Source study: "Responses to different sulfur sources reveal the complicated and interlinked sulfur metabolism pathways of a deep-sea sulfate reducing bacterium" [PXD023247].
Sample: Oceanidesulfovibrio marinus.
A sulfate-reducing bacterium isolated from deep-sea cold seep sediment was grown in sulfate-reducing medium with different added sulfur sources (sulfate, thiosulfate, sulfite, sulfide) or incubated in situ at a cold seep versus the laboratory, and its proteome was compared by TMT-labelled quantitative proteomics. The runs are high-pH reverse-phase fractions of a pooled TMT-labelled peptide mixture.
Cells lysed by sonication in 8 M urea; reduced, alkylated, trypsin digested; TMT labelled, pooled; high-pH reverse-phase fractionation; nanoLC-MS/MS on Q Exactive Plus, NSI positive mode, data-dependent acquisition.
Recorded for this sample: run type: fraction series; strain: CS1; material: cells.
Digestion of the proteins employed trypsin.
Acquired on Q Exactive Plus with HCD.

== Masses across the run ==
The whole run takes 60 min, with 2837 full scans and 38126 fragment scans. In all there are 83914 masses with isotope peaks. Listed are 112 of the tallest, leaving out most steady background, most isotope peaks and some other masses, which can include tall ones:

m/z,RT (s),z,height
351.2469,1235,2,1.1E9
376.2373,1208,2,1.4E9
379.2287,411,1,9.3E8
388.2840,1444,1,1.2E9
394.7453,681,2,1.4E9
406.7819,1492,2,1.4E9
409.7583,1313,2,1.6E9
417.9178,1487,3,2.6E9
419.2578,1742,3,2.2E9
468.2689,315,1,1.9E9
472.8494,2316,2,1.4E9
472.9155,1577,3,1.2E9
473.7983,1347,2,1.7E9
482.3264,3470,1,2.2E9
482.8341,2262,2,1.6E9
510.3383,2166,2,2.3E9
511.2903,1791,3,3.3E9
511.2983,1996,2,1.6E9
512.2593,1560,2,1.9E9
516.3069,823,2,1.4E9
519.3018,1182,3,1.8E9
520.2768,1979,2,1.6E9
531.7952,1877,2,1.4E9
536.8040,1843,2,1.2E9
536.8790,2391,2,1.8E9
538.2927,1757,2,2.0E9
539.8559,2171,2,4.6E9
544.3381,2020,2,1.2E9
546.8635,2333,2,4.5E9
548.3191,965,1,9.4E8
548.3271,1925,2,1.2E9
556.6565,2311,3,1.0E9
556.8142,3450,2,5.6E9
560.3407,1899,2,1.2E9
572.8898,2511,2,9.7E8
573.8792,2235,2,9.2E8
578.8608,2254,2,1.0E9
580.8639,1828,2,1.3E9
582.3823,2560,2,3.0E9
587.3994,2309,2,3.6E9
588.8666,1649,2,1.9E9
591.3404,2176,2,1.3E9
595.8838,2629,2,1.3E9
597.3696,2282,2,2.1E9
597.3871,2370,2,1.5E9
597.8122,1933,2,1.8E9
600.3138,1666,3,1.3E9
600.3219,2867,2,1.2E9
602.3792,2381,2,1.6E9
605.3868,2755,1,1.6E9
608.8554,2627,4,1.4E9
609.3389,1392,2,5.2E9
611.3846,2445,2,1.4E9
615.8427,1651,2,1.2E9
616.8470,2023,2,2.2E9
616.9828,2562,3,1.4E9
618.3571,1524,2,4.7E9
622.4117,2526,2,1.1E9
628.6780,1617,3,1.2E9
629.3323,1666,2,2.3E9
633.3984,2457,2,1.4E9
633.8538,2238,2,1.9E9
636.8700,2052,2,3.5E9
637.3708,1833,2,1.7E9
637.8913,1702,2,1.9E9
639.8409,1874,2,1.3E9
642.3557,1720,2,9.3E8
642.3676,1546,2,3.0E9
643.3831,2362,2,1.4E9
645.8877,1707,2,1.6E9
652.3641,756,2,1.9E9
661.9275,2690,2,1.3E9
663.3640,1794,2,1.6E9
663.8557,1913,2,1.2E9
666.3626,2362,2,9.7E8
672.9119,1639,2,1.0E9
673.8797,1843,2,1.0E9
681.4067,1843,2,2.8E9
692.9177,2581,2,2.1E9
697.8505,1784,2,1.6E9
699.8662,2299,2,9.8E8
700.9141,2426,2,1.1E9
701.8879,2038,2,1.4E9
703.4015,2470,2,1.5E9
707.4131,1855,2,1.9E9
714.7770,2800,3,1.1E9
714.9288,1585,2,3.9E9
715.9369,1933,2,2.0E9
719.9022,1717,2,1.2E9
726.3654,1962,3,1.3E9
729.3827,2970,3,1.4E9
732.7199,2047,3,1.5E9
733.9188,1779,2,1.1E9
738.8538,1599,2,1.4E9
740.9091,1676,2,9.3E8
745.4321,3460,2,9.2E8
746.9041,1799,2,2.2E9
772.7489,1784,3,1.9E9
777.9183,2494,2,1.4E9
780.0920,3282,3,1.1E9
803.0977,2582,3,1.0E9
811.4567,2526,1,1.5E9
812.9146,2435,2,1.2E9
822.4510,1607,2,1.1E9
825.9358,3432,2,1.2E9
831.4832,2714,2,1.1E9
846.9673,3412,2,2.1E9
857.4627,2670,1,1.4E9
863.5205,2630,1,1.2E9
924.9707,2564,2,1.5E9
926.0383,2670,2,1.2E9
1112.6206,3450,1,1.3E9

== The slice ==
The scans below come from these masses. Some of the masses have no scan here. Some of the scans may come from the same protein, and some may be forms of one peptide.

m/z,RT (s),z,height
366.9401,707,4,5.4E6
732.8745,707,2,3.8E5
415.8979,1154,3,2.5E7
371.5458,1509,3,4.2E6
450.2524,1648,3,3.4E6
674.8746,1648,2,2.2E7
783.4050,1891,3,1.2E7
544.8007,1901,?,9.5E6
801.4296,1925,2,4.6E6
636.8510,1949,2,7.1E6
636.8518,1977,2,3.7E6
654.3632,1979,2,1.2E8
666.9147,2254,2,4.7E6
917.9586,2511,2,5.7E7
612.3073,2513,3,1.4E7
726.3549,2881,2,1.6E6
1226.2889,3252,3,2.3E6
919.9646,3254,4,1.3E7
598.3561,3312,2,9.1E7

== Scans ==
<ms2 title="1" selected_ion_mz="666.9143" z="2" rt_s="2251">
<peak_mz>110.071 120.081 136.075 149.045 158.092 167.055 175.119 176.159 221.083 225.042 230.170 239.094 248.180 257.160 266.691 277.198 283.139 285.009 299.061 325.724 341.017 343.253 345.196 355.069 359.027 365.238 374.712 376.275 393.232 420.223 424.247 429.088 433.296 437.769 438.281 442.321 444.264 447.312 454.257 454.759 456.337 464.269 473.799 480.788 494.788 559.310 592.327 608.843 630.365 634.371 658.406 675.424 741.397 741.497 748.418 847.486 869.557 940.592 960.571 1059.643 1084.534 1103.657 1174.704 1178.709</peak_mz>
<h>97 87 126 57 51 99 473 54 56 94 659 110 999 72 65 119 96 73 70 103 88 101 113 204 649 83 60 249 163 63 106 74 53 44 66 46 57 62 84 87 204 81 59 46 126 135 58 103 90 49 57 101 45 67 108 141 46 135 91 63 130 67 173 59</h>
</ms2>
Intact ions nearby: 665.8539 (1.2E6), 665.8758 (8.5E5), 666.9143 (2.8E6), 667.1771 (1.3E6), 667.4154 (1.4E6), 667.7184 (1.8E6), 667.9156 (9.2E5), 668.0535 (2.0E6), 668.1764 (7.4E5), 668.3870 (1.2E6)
Putative peptide: (tmt)-YAQGVVLVVR (high)
Source protein: DUF2333 domain-containing protein (DQK91_03720, A0A6P1ZJL6)
Assigned peaks:
whole tag 230.170
y1 175.119
b1 393.232
b6 847.486
y9 940.592
imm(Y) 136.075
b5 748.418
b7 960.571
a1 365.238
b2 464.269
y2-NH3 257.160
y7 741.497
b8 1059.643
b3 592.327
prec-NH3++ 658.406
y1-NH3 158.092
y8 869.557

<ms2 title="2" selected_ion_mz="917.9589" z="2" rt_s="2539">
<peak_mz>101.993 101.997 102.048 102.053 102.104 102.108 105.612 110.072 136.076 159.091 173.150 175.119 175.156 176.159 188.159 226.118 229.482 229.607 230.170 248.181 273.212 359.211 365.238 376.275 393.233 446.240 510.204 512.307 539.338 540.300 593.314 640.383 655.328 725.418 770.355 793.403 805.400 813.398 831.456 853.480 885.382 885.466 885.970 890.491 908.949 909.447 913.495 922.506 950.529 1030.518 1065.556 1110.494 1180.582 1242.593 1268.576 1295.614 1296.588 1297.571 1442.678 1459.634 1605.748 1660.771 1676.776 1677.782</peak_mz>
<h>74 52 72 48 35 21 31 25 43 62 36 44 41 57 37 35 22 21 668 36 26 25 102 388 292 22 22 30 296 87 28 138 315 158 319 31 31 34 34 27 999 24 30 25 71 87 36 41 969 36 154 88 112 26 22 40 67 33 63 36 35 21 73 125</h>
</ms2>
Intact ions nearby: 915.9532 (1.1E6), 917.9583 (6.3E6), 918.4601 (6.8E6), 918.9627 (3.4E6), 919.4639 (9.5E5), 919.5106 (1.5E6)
Putative peptide: (tmt)-YFDDDPQWYK(tmt) (high)
Source protein: maltose alpha-D-glucosyltransferase (treS, A0A6P1ZK20)
Assigned peaks:
b5 885.382
y5 950.529
whole tag 230.170
y1 376.275
b4 770.355
b3 655.328
y2 539.338
b1 393.233
y3 725.418
y6 1065.556
y7 1180.582
a1 365.238
b7 1110.494
prec-NH3++ 909.447
b2 540.300
prec-H2O++ 908.949
y9 1442.678
imm(W) 159.091
imm(Y) 136.076
y8 1295.614
b9 1459.634
PQ internal 226.118
a2 512.307
y4 853.480

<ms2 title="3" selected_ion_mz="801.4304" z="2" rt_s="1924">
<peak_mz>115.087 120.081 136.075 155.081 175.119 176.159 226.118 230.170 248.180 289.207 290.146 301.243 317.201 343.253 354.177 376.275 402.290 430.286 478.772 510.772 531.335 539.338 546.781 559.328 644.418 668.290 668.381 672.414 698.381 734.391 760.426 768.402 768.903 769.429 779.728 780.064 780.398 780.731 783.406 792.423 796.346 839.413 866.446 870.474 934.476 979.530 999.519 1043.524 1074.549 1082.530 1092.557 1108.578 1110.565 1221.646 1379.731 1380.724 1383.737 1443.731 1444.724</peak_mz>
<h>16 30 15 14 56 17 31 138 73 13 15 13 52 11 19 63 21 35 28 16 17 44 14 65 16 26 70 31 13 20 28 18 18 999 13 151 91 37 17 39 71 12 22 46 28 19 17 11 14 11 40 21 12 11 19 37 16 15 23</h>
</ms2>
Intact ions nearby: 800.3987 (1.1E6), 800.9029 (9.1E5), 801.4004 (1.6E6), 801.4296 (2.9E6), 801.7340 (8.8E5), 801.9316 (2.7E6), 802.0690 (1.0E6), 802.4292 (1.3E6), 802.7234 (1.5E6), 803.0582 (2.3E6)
Putative peptide: (tmt)-SIELM(ox)DEYK(tmt) (high)
Source protein: DUF2333 domain-containing protein (DQK91_03720, A0A6P1ZJL6)
Assigned peaks:
prec-CH4SO++ 769.429
whole tag 230.170
y3 668.381
b3 559.328
y1 376.275
b1 317.201
b6-CH4SO 870.474
y2 539.338
prec-H2O++ 792.423
b2 430.286
b4 672.414
b6 934.476
y5-CH4SO 866.446
a2 402.290
y6-CH4SO 979.530
b7-CH4SO 999.519
a3 531.335
y4 783.406
a4 644.418
imm(Y) 136.075
a1 289.207
y8-CH4SO 1221.646
y6 1043.524

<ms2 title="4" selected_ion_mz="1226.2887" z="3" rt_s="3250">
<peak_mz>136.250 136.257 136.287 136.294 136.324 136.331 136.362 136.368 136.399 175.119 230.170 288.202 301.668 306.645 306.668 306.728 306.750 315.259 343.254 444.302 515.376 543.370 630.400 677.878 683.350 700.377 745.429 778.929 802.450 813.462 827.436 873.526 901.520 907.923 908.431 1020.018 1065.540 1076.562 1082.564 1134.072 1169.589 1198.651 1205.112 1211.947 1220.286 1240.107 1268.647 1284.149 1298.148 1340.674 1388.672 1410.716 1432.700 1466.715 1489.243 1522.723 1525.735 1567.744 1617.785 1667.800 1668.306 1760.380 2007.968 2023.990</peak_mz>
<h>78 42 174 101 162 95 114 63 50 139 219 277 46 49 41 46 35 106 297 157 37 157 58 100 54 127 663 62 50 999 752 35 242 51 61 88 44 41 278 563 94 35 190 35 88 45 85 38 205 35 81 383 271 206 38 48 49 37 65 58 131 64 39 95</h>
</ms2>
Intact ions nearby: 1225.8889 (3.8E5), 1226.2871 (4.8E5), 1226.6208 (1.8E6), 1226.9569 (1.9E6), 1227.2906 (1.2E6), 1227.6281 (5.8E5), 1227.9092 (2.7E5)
Putative peptide: (tmt)-LTVSDGVPAERPSDQQELDAAWPGDLPWELR (high)
Source protein: maltose alpha-D-glucosyltransferase (treS, A0A6P1ZK20)
Assigned peaks:
y6 813.462
b14++ 827.436
b5 745.429
b19++ 1134.072
y12 1410.716
b1 343.254
y9 1082.564
y2 288.202
b25++ 1432.700
b7 901.520
whole tag 230.170
y26++ 1466.715
b22++ 1298.148
b21++ 1205.112
b2 444.302
b3 543.370
y1 175.119
y30++ isotope 1668.306
y5 700.377
a1 315.259
b11++ 677.878
y17 2023.990
b20++ 1169.589
b17++ 1020.018
prec-H2O+++ 1220.286
y10 1268.647
y24++ 1388.672
b4 630.400
y30++ 1667.800
y5-NH3 683.350
b6 802.450
y13 1525.735
y21++ 1240.107
y9-NH3 1065.540
b18++ 1076.562
b26++ 1489.243
a3 515.376
y28++ 1567.744
b10 1198.651
a7 873.526

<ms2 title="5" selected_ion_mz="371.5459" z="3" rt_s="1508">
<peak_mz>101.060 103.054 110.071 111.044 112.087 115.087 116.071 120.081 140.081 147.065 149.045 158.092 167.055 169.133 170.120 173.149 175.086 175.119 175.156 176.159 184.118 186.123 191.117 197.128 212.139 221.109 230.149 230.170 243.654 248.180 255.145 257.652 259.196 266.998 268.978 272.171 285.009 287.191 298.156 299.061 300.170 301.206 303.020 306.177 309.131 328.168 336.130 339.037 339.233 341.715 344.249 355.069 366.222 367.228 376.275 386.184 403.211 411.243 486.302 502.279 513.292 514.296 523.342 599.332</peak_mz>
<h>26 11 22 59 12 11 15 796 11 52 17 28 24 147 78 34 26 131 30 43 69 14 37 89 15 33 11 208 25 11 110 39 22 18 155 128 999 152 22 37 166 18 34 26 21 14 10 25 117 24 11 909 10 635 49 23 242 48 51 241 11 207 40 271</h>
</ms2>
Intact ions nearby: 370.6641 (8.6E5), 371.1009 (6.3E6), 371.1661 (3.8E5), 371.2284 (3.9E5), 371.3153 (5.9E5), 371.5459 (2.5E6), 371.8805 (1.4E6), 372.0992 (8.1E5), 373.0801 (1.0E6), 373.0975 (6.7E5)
Putative peptide: (tmt)-HFPVMPR (high)
Source protein: maltose alpha-D-glucosyltransferase (treS, A0A6P1ZK20)
Assigned peaks:
imm(F) 120.081
b1 367.228
y5 599.332
y3 403.211
y4 502.279
whole tag 230.170
b2 514.296
y5++ 300.170
PV-CO internal 169.133
y1 175.119
y2 272.171
a1 339.233
y2-NH3 255.145
PV internal 197.128
b1++ 184.118
a2 486.302
b2++ 257.652
y1-NH3 158.092
b3++ 306.177
y3-NH3 386.184
imm(H) 110.071
PVM internal 328.168
imm(R-NH3) 112.087

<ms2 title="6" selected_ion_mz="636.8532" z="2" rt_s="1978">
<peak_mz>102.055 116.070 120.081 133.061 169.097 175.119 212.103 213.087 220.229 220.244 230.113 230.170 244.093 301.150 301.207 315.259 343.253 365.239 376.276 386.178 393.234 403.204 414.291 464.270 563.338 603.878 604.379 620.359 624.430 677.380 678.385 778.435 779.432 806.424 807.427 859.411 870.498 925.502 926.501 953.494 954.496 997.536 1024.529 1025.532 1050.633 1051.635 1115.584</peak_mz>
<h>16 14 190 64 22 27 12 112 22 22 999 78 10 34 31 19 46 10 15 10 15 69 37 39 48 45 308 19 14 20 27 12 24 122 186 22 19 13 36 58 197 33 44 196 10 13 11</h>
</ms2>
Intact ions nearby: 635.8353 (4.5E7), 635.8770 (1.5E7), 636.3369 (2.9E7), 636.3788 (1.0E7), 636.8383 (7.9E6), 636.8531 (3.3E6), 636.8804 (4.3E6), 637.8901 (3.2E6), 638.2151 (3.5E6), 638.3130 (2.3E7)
Putative peptide: (tmt)-LAPLMN(deam)NNR (low)
Source protein: maltose alpha-D-glucosyltransferase (treS, A0A6P1ZK20), if the peptide is right
Assigned peaks:
whole tag 230.170
y3 403.204
b1 343.253
b2 414.291
y1 175.119
y7 859.411
b6 870.498
a1 315.259
b4 624.430
y3-NH3 386.178

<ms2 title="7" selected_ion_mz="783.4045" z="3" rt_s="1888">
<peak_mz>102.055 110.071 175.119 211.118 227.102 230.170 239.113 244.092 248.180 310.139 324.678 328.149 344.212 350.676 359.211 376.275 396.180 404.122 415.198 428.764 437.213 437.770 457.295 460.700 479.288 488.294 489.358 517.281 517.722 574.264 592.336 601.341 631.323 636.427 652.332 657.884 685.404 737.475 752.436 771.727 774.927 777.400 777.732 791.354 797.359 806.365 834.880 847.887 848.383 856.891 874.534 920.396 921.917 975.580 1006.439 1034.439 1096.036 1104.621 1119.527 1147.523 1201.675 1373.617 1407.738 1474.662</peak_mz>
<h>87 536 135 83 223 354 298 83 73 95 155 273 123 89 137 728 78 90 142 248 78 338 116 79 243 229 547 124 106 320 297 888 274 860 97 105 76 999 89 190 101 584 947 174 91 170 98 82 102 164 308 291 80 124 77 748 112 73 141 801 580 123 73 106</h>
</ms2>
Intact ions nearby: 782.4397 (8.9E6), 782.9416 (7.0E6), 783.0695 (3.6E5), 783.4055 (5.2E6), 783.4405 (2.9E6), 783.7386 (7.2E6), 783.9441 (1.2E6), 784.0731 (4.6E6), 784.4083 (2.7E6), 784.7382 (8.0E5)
Putative peptide: (tmt)-EGTNC(cam)ENLPETHTFLK(tmt) (high)
Source protein: maltose alpha-D-glucosyltransferase (treS, A0A6P1ZK20)
Assigned peaks:
y4 737.475
prec-NH3+++ 777.732
y8++ 601.341
y3 636.427
b8 1147.523
b7 1034.439
y1 376.275
prec-H2O+++ 777.400
y8 1201.675
y2 489.358
imm(H) 110.071
whole tag 230.170
y5++ 437.770
y5 874.534
TH internal 239.113
y8-H2O++ 592.336
b6 920.396
b4 631.323
PET internal 328.149
y5-H2O++ 428.764
y6-H2O++ 479.288
y6++ 488.294
PE internal 227.102
b5 791.354
b12++ 806.365
b13++ 856.891
a8 1119.527
b1 359.211
b3 517.281
y6 975.580
b10 1373.617
b11 1474.662
y9++ 657.884
b13-NH3++ 848.383
PET-H2O internal 310.139
b12-H2O++ 797.359
NC(cam)E internal 404.122
imm(E) 102.055
EN internal 244.092
TH-CO internal 211.118
b13-H2O++ 847.887
b14-NH3++ 921.917
a7 1006.439
y7 1104.621

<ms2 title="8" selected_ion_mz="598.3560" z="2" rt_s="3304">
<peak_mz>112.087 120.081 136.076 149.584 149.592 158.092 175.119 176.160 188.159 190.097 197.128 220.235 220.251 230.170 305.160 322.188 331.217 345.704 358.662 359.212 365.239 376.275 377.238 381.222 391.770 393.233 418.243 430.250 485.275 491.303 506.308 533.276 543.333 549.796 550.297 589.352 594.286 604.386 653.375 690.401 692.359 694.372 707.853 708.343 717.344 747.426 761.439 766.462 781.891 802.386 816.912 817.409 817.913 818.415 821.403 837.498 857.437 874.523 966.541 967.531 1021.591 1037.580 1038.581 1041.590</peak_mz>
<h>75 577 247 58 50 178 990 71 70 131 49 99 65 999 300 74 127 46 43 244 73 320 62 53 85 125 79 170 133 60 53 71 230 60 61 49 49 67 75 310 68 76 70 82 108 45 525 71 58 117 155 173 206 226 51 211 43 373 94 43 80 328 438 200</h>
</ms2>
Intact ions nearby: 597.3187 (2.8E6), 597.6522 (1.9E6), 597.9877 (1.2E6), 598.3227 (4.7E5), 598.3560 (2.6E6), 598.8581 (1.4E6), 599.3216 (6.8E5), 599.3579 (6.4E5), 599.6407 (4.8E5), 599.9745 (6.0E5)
Putative peptide: (tmt)-EALFALFR (high)
Source protein: maltose alpha-D-glucosyltransferase (treS, A0A6P1ZK20)
Assigned peaks:
whole tag 230.170
y1 175.119
imm(F) 120.081
b5 761.439
b6 874.523
b4 690.401
y2-NH3 305.160
b1 359.212
b3 543.333
y7 837.498
y1-NH3 158.092
b2 430.250
a1 331.217
b7 1021.591
y3-NH3 418.243
y5 653.375
imm(R-NH3) 112.087
y2 322.188
y6 766.462
y4 506.308
prec-H2O++ 589.352

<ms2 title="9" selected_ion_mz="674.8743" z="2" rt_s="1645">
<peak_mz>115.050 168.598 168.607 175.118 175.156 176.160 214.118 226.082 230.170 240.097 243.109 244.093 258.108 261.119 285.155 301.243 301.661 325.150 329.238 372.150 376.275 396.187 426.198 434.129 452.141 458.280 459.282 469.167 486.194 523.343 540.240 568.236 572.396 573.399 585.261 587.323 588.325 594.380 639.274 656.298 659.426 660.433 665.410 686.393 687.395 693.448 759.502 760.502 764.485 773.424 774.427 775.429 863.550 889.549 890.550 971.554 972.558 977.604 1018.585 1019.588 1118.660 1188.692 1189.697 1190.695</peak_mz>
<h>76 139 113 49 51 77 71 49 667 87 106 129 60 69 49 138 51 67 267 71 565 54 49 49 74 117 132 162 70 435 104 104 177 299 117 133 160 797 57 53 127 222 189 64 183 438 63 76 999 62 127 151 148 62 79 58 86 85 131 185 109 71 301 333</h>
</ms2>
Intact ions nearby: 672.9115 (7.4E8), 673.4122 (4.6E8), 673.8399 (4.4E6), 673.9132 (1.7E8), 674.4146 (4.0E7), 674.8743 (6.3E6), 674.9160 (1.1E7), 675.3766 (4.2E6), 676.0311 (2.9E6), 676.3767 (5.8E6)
Putative peptide: GGEQNVAVAFK(tmt) (high)
Source protein: DUF2333 domain-containing protein (DQK91_03720, A0A6P1ZJL6)
Assigned peaks:
y5 764.485
y3 594.380
whole tag 230.170
y1 376.275
y4 693.448
y2 523.343
b5-NH3 469.167
y6 863.550
b3 244.093
b6 585.261
QN internal 243.109
b6-NH3 568.236
EQ-H2O internal 240.097
y7 977.604
b2 115.050
b4 372.150
NV internal 214.118
b5 486.194
EQ internal 258.108
b7-NH3 639.274
b7 656.298
b3-H2O 226.082
NVA internal 285.155

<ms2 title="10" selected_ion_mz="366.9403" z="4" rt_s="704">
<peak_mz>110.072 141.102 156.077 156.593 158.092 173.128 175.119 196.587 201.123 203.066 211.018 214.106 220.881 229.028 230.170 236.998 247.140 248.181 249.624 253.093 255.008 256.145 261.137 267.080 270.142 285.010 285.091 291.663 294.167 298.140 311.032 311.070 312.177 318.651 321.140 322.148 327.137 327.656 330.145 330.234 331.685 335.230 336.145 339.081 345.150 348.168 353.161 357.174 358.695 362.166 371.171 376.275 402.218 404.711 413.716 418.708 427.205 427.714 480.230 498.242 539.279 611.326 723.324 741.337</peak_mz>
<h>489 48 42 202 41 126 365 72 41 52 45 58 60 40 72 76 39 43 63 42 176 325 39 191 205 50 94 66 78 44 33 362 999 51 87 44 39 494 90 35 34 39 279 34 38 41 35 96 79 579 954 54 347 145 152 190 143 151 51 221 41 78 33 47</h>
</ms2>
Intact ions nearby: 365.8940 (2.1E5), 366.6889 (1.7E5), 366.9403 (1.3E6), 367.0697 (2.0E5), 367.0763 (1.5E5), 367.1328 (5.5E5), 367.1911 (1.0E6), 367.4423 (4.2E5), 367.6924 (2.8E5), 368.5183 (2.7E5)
Putative peptide: (tmt)-GDHDSLLADHR (high)
Source protein: DUF2333 domain-containing protein (DQK91_03720, A0A6P1ZJL6)
Assigned peaks:
y2 312.177
b5++ 371.171
b5-H2O++ 362.166
b4++ 327.656
imm(H) 110.072
y1 175.119
b2 402.218
y4 498.242
b3++ 270.142
y2++ 156.593
b6-H2O++ 418.708
b6++ 427.714
y3 427.205
SL-CO internal 173.128
y2-H2O 294.167
y5 611.326
whole tag 230.170
y4++ 249.624
y3++ 214.106
DS internal 203.066
b4-H2O++ 318.651
y4-H2O 480.230
b5 741.337
DH internal 253.093
y1-NH3 158.092
b3 539.279
SL internal 201.123
b3-H2O++ 261.137
b5-H2O 723.324

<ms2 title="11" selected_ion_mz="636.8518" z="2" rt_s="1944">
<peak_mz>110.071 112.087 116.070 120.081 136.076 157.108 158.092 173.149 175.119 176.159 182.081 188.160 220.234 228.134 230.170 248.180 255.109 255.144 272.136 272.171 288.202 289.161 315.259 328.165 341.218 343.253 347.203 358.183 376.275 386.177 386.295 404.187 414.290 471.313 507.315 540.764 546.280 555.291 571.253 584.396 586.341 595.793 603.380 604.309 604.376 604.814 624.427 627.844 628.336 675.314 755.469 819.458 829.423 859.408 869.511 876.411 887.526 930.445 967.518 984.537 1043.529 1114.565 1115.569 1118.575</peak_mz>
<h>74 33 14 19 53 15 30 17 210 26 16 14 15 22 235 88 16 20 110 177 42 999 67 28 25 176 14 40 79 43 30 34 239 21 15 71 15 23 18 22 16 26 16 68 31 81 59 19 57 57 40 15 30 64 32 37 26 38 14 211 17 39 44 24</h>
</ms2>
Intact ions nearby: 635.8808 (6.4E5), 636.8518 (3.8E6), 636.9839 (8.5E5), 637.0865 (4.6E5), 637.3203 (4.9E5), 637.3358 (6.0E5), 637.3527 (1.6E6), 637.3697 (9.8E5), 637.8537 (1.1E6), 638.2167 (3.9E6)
Putative peptide: (tmt)-LAPLMNN(deam)NR (high)
Source protein: maltose alpha-D-glucosyltransferase (treS, A0A6P1ZK20)
Assigned peaks:
y2 289.161
b2 414.290
whole tag 230.170
b7 984.537
y1 175.119
b1 343.253
y2-NH3 272.136
a1 315.259
y7 859.408
b4 624.427
prec-NH3++ 628.336
y3-H2O 386.177
b5 755.469
y8 930.445
y3 404.187
imm(R-NH3) 112.087
b6 869.511
y1-NH3 158.092
a2 386.295
prec-H2O++ 627.844
PLMNN(deam) internal 571.253
y1-H2O 157.108
b7-NH3 967.518

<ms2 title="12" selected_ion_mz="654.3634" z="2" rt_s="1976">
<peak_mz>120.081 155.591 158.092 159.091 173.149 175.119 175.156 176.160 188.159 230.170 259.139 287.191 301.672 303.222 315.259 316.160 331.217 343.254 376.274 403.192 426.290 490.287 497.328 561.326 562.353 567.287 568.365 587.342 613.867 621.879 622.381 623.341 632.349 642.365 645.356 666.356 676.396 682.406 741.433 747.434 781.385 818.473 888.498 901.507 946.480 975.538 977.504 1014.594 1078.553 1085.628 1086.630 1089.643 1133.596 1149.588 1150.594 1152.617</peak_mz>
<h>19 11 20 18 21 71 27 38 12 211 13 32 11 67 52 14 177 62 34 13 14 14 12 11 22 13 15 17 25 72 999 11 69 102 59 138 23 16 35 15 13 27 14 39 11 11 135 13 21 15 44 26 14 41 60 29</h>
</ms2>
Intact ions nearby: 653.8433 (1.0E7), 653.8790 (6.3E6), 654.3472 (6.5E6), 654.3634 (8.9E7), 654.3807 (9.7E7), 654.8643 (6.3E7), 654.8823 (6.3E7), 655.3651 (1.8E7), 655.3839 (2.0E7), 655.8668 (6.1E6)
Putative peptide: (tmt)-TPVDVFSGTR (high)
Source protein: maltose alpha-D-glucosyltransferase (treS, A0A6P1ZK20)
Assigned peaks:
whole tag 230.170
b1 331.217
y6 666.356
y9 977.504
b4 642.365
y1 175.119
a1 303.222
prec-H2O++ 645.356
b5 741.433
y1-NH3 158.092
imm(F) 120.081
y3-NH3 316.160
b6 888.498
b9 1133.596
y7 781.385
y5 567.287
y4-NH3 403.192
y2-NH3 259.139
b7 975.538
Looks chimeric with: (tmt)-LM(ox)AANWK(tmt), charge 2, m/z 654.38; its peaks: y1 376.274, b2 490.287, b3 561.326, y2 562.353, y3 676.396, y4 747.434, y5 818.473

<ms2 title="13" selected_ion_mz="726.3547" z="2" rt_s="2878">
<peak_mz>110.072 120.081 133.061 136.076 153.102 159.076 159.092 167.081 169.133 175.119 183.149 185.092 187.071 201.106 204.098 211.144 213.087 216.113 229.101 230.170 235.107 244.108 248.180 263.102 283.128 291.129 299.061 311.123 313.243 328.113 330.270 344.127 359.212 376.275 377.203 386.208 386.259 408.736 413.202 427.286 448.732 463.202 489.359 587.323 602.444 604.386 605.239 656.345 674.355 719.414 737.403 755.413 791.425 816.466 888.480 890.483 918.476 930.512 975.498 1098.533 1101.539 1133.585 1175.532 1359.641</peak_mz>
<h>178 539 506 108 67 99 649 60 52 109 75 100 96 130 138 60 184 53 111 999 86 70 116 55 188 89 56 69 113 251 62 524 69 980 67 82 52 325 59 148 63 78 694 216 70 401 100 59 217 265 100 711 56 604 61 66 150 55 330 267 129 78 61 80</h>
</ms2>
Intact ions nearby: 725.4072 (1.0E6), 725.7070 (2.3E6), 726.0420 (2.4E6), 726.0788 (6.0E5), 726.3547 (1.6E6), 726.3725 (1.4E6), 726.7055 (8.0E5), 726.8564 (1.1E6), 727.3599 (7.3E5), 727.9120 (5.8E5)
Putative peptide: (tmt)-ELDSPFGWSAN (high)
Source protein: DUF2333 domain-containing protein (DQK91_03720, A0A6P1ZJL6)
Assigned peaks:
whole tag 230.170
imm(W) 159.092
imm(F) 120.081
y1 133.061
b7 975.498
b4 674.355
b3 587.323
b6 918.476
y2 204.098
y2-NH3 187.071
y3 291.129
b1 359.212
a6 890.483
LDSP internal 413.202
b4-H2O 656.345

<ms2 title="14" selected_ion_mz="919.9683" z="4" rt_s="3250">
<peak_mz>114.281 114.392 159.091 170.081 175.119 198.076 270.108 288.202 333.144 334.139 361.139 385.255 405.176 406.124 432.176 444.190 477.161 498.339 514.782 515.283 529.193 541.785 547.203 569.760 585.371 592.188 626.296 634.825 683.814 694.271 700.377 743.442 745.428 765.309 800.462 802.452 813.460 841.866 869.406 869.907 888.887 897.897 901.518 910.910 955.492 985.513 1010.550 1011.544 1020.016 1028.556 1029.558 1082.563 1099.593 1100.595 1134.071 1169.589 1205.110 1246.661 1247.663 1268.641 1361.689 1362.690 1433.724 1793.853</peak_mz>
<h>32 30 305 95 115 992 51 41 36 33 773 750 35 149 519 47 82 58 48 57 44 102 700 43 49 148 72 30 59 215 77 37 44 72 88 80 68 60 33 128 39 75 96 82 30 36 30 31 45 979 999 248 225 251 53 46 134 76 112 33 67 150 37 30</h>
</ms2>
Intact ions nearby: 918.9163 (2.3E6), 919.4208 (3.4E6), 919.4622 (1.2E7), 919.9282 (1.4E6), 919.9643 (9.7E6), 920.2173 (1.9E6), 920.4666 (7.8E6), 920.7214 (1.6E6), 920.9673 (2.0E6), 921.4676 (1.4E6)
Same neutral mass as scan 4, at another charge and at about the same time. Shared peaks include scan 4's b20++, b21++, y1, y2, y5, y6, y9 and y10.
Putative peptide: (tmt)-LTVSDGVPAERPSDQQELDAAWPGDLPWELR (fairly high)
Source protein: maltose alpha-D-glucosyltransferase (treS, A0A6P1ZK20)
Assigned peaks:
imm(W) 159.091
y9 1082.563
b21++ 1205.110
y1 175.119
y9++ 541.785
b7 901.518
b6 802.452
y5 700.377
y6 813.460
b19++ 1134.071
b20++ 1169.589
b17++ 1020.016
b5 745.428
y2 288.202
y8 985.513
y10 1268.641
b16++ 955.492
y10++ 634.825

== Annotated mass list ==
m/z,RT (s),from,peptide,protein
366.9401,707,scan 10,(tmt)-GDHDSLLADHR,DUF2333 domain-containing protein (A0A6P1ZJL6)
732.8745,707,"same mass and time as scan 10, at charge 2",(tmt)-GDHDSLLADHR,DUF2333 domain-containing protein (A0A6P1ZJL6)
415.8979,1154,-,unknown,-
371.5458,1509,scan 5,(tmt)-HFPVMPR,treS
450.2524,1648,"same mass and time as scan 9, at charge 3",GGEQNVAVAFK(tmt),DUF2333 domain-containing protein (A0A6P1ZJL6)
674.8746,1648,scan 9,GGEQNVAVAFK(tmt),DUF2333 domain-containing protein (A0A6P1ZJL6)
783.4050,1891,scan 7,(tmt)-EGTNC(cam)ENLPETHTFLK(tmt),treS
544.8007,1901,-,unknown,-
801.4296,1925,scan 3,(tmt)-SIELM(ox)DEYK(tmt),DUF2333 domain-containing protein (A0A6P1ZJL6)
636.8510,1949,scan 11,(tmt)-LAPLMNN(deam)NR,treS
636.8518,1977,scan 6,(tmt)-LAPLMN(deam)NNR (uncertain),"treS, if the peptide is right"
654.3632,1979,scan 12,(tmt)-TPVDVFSGTR,treS
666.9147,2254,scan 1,(tmt)-YAQGVVLVVR,DUF2333 domain-containing protein (A0A6P1ZJL6)
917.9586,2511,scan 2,(tmt)-YFDDDPQWYK(tmt),treS
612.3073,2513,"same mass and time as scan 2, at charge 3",(tmt)-YFDDDPQWYK(tmt),treS
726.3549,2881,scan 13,(tmt)-ELDSPFGWSAN,DUF2333 domain-containing protein (A0A6P1ZJL6)
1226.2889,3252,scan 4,(tmt)-LTVSDGVPAERPSDQQELDAAWPGDLPWELR,treS
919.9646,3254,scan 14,(tmt)-LTVSDGVPAERPSDQQELDAAWPGDLPWELR,treS
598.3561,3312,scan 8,(tmt)-EALFALFR,treS

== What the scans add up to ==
- Scans 1, 3, 9, 10 and 13: 5 peptides of DUF2333 domain-containing protein (DQK91_03720, A0A6P1ZJL6). These scans cover residues 176-186, 263-271, 326-335, 352-362 and 378-388 of its 411 residues.
- Scans 2, 4, 5, 7, 8, 11, 12 and 14: 7 peptides of maltose alpha-D-glucosyltransferase (treS, A0A6P1ZK20). These scans cover residues 7-16, 219-234, 275-281, 353-361, 517-526, 685-692 and 821-851 of its 1110 residues. Scan 6 may belong here too.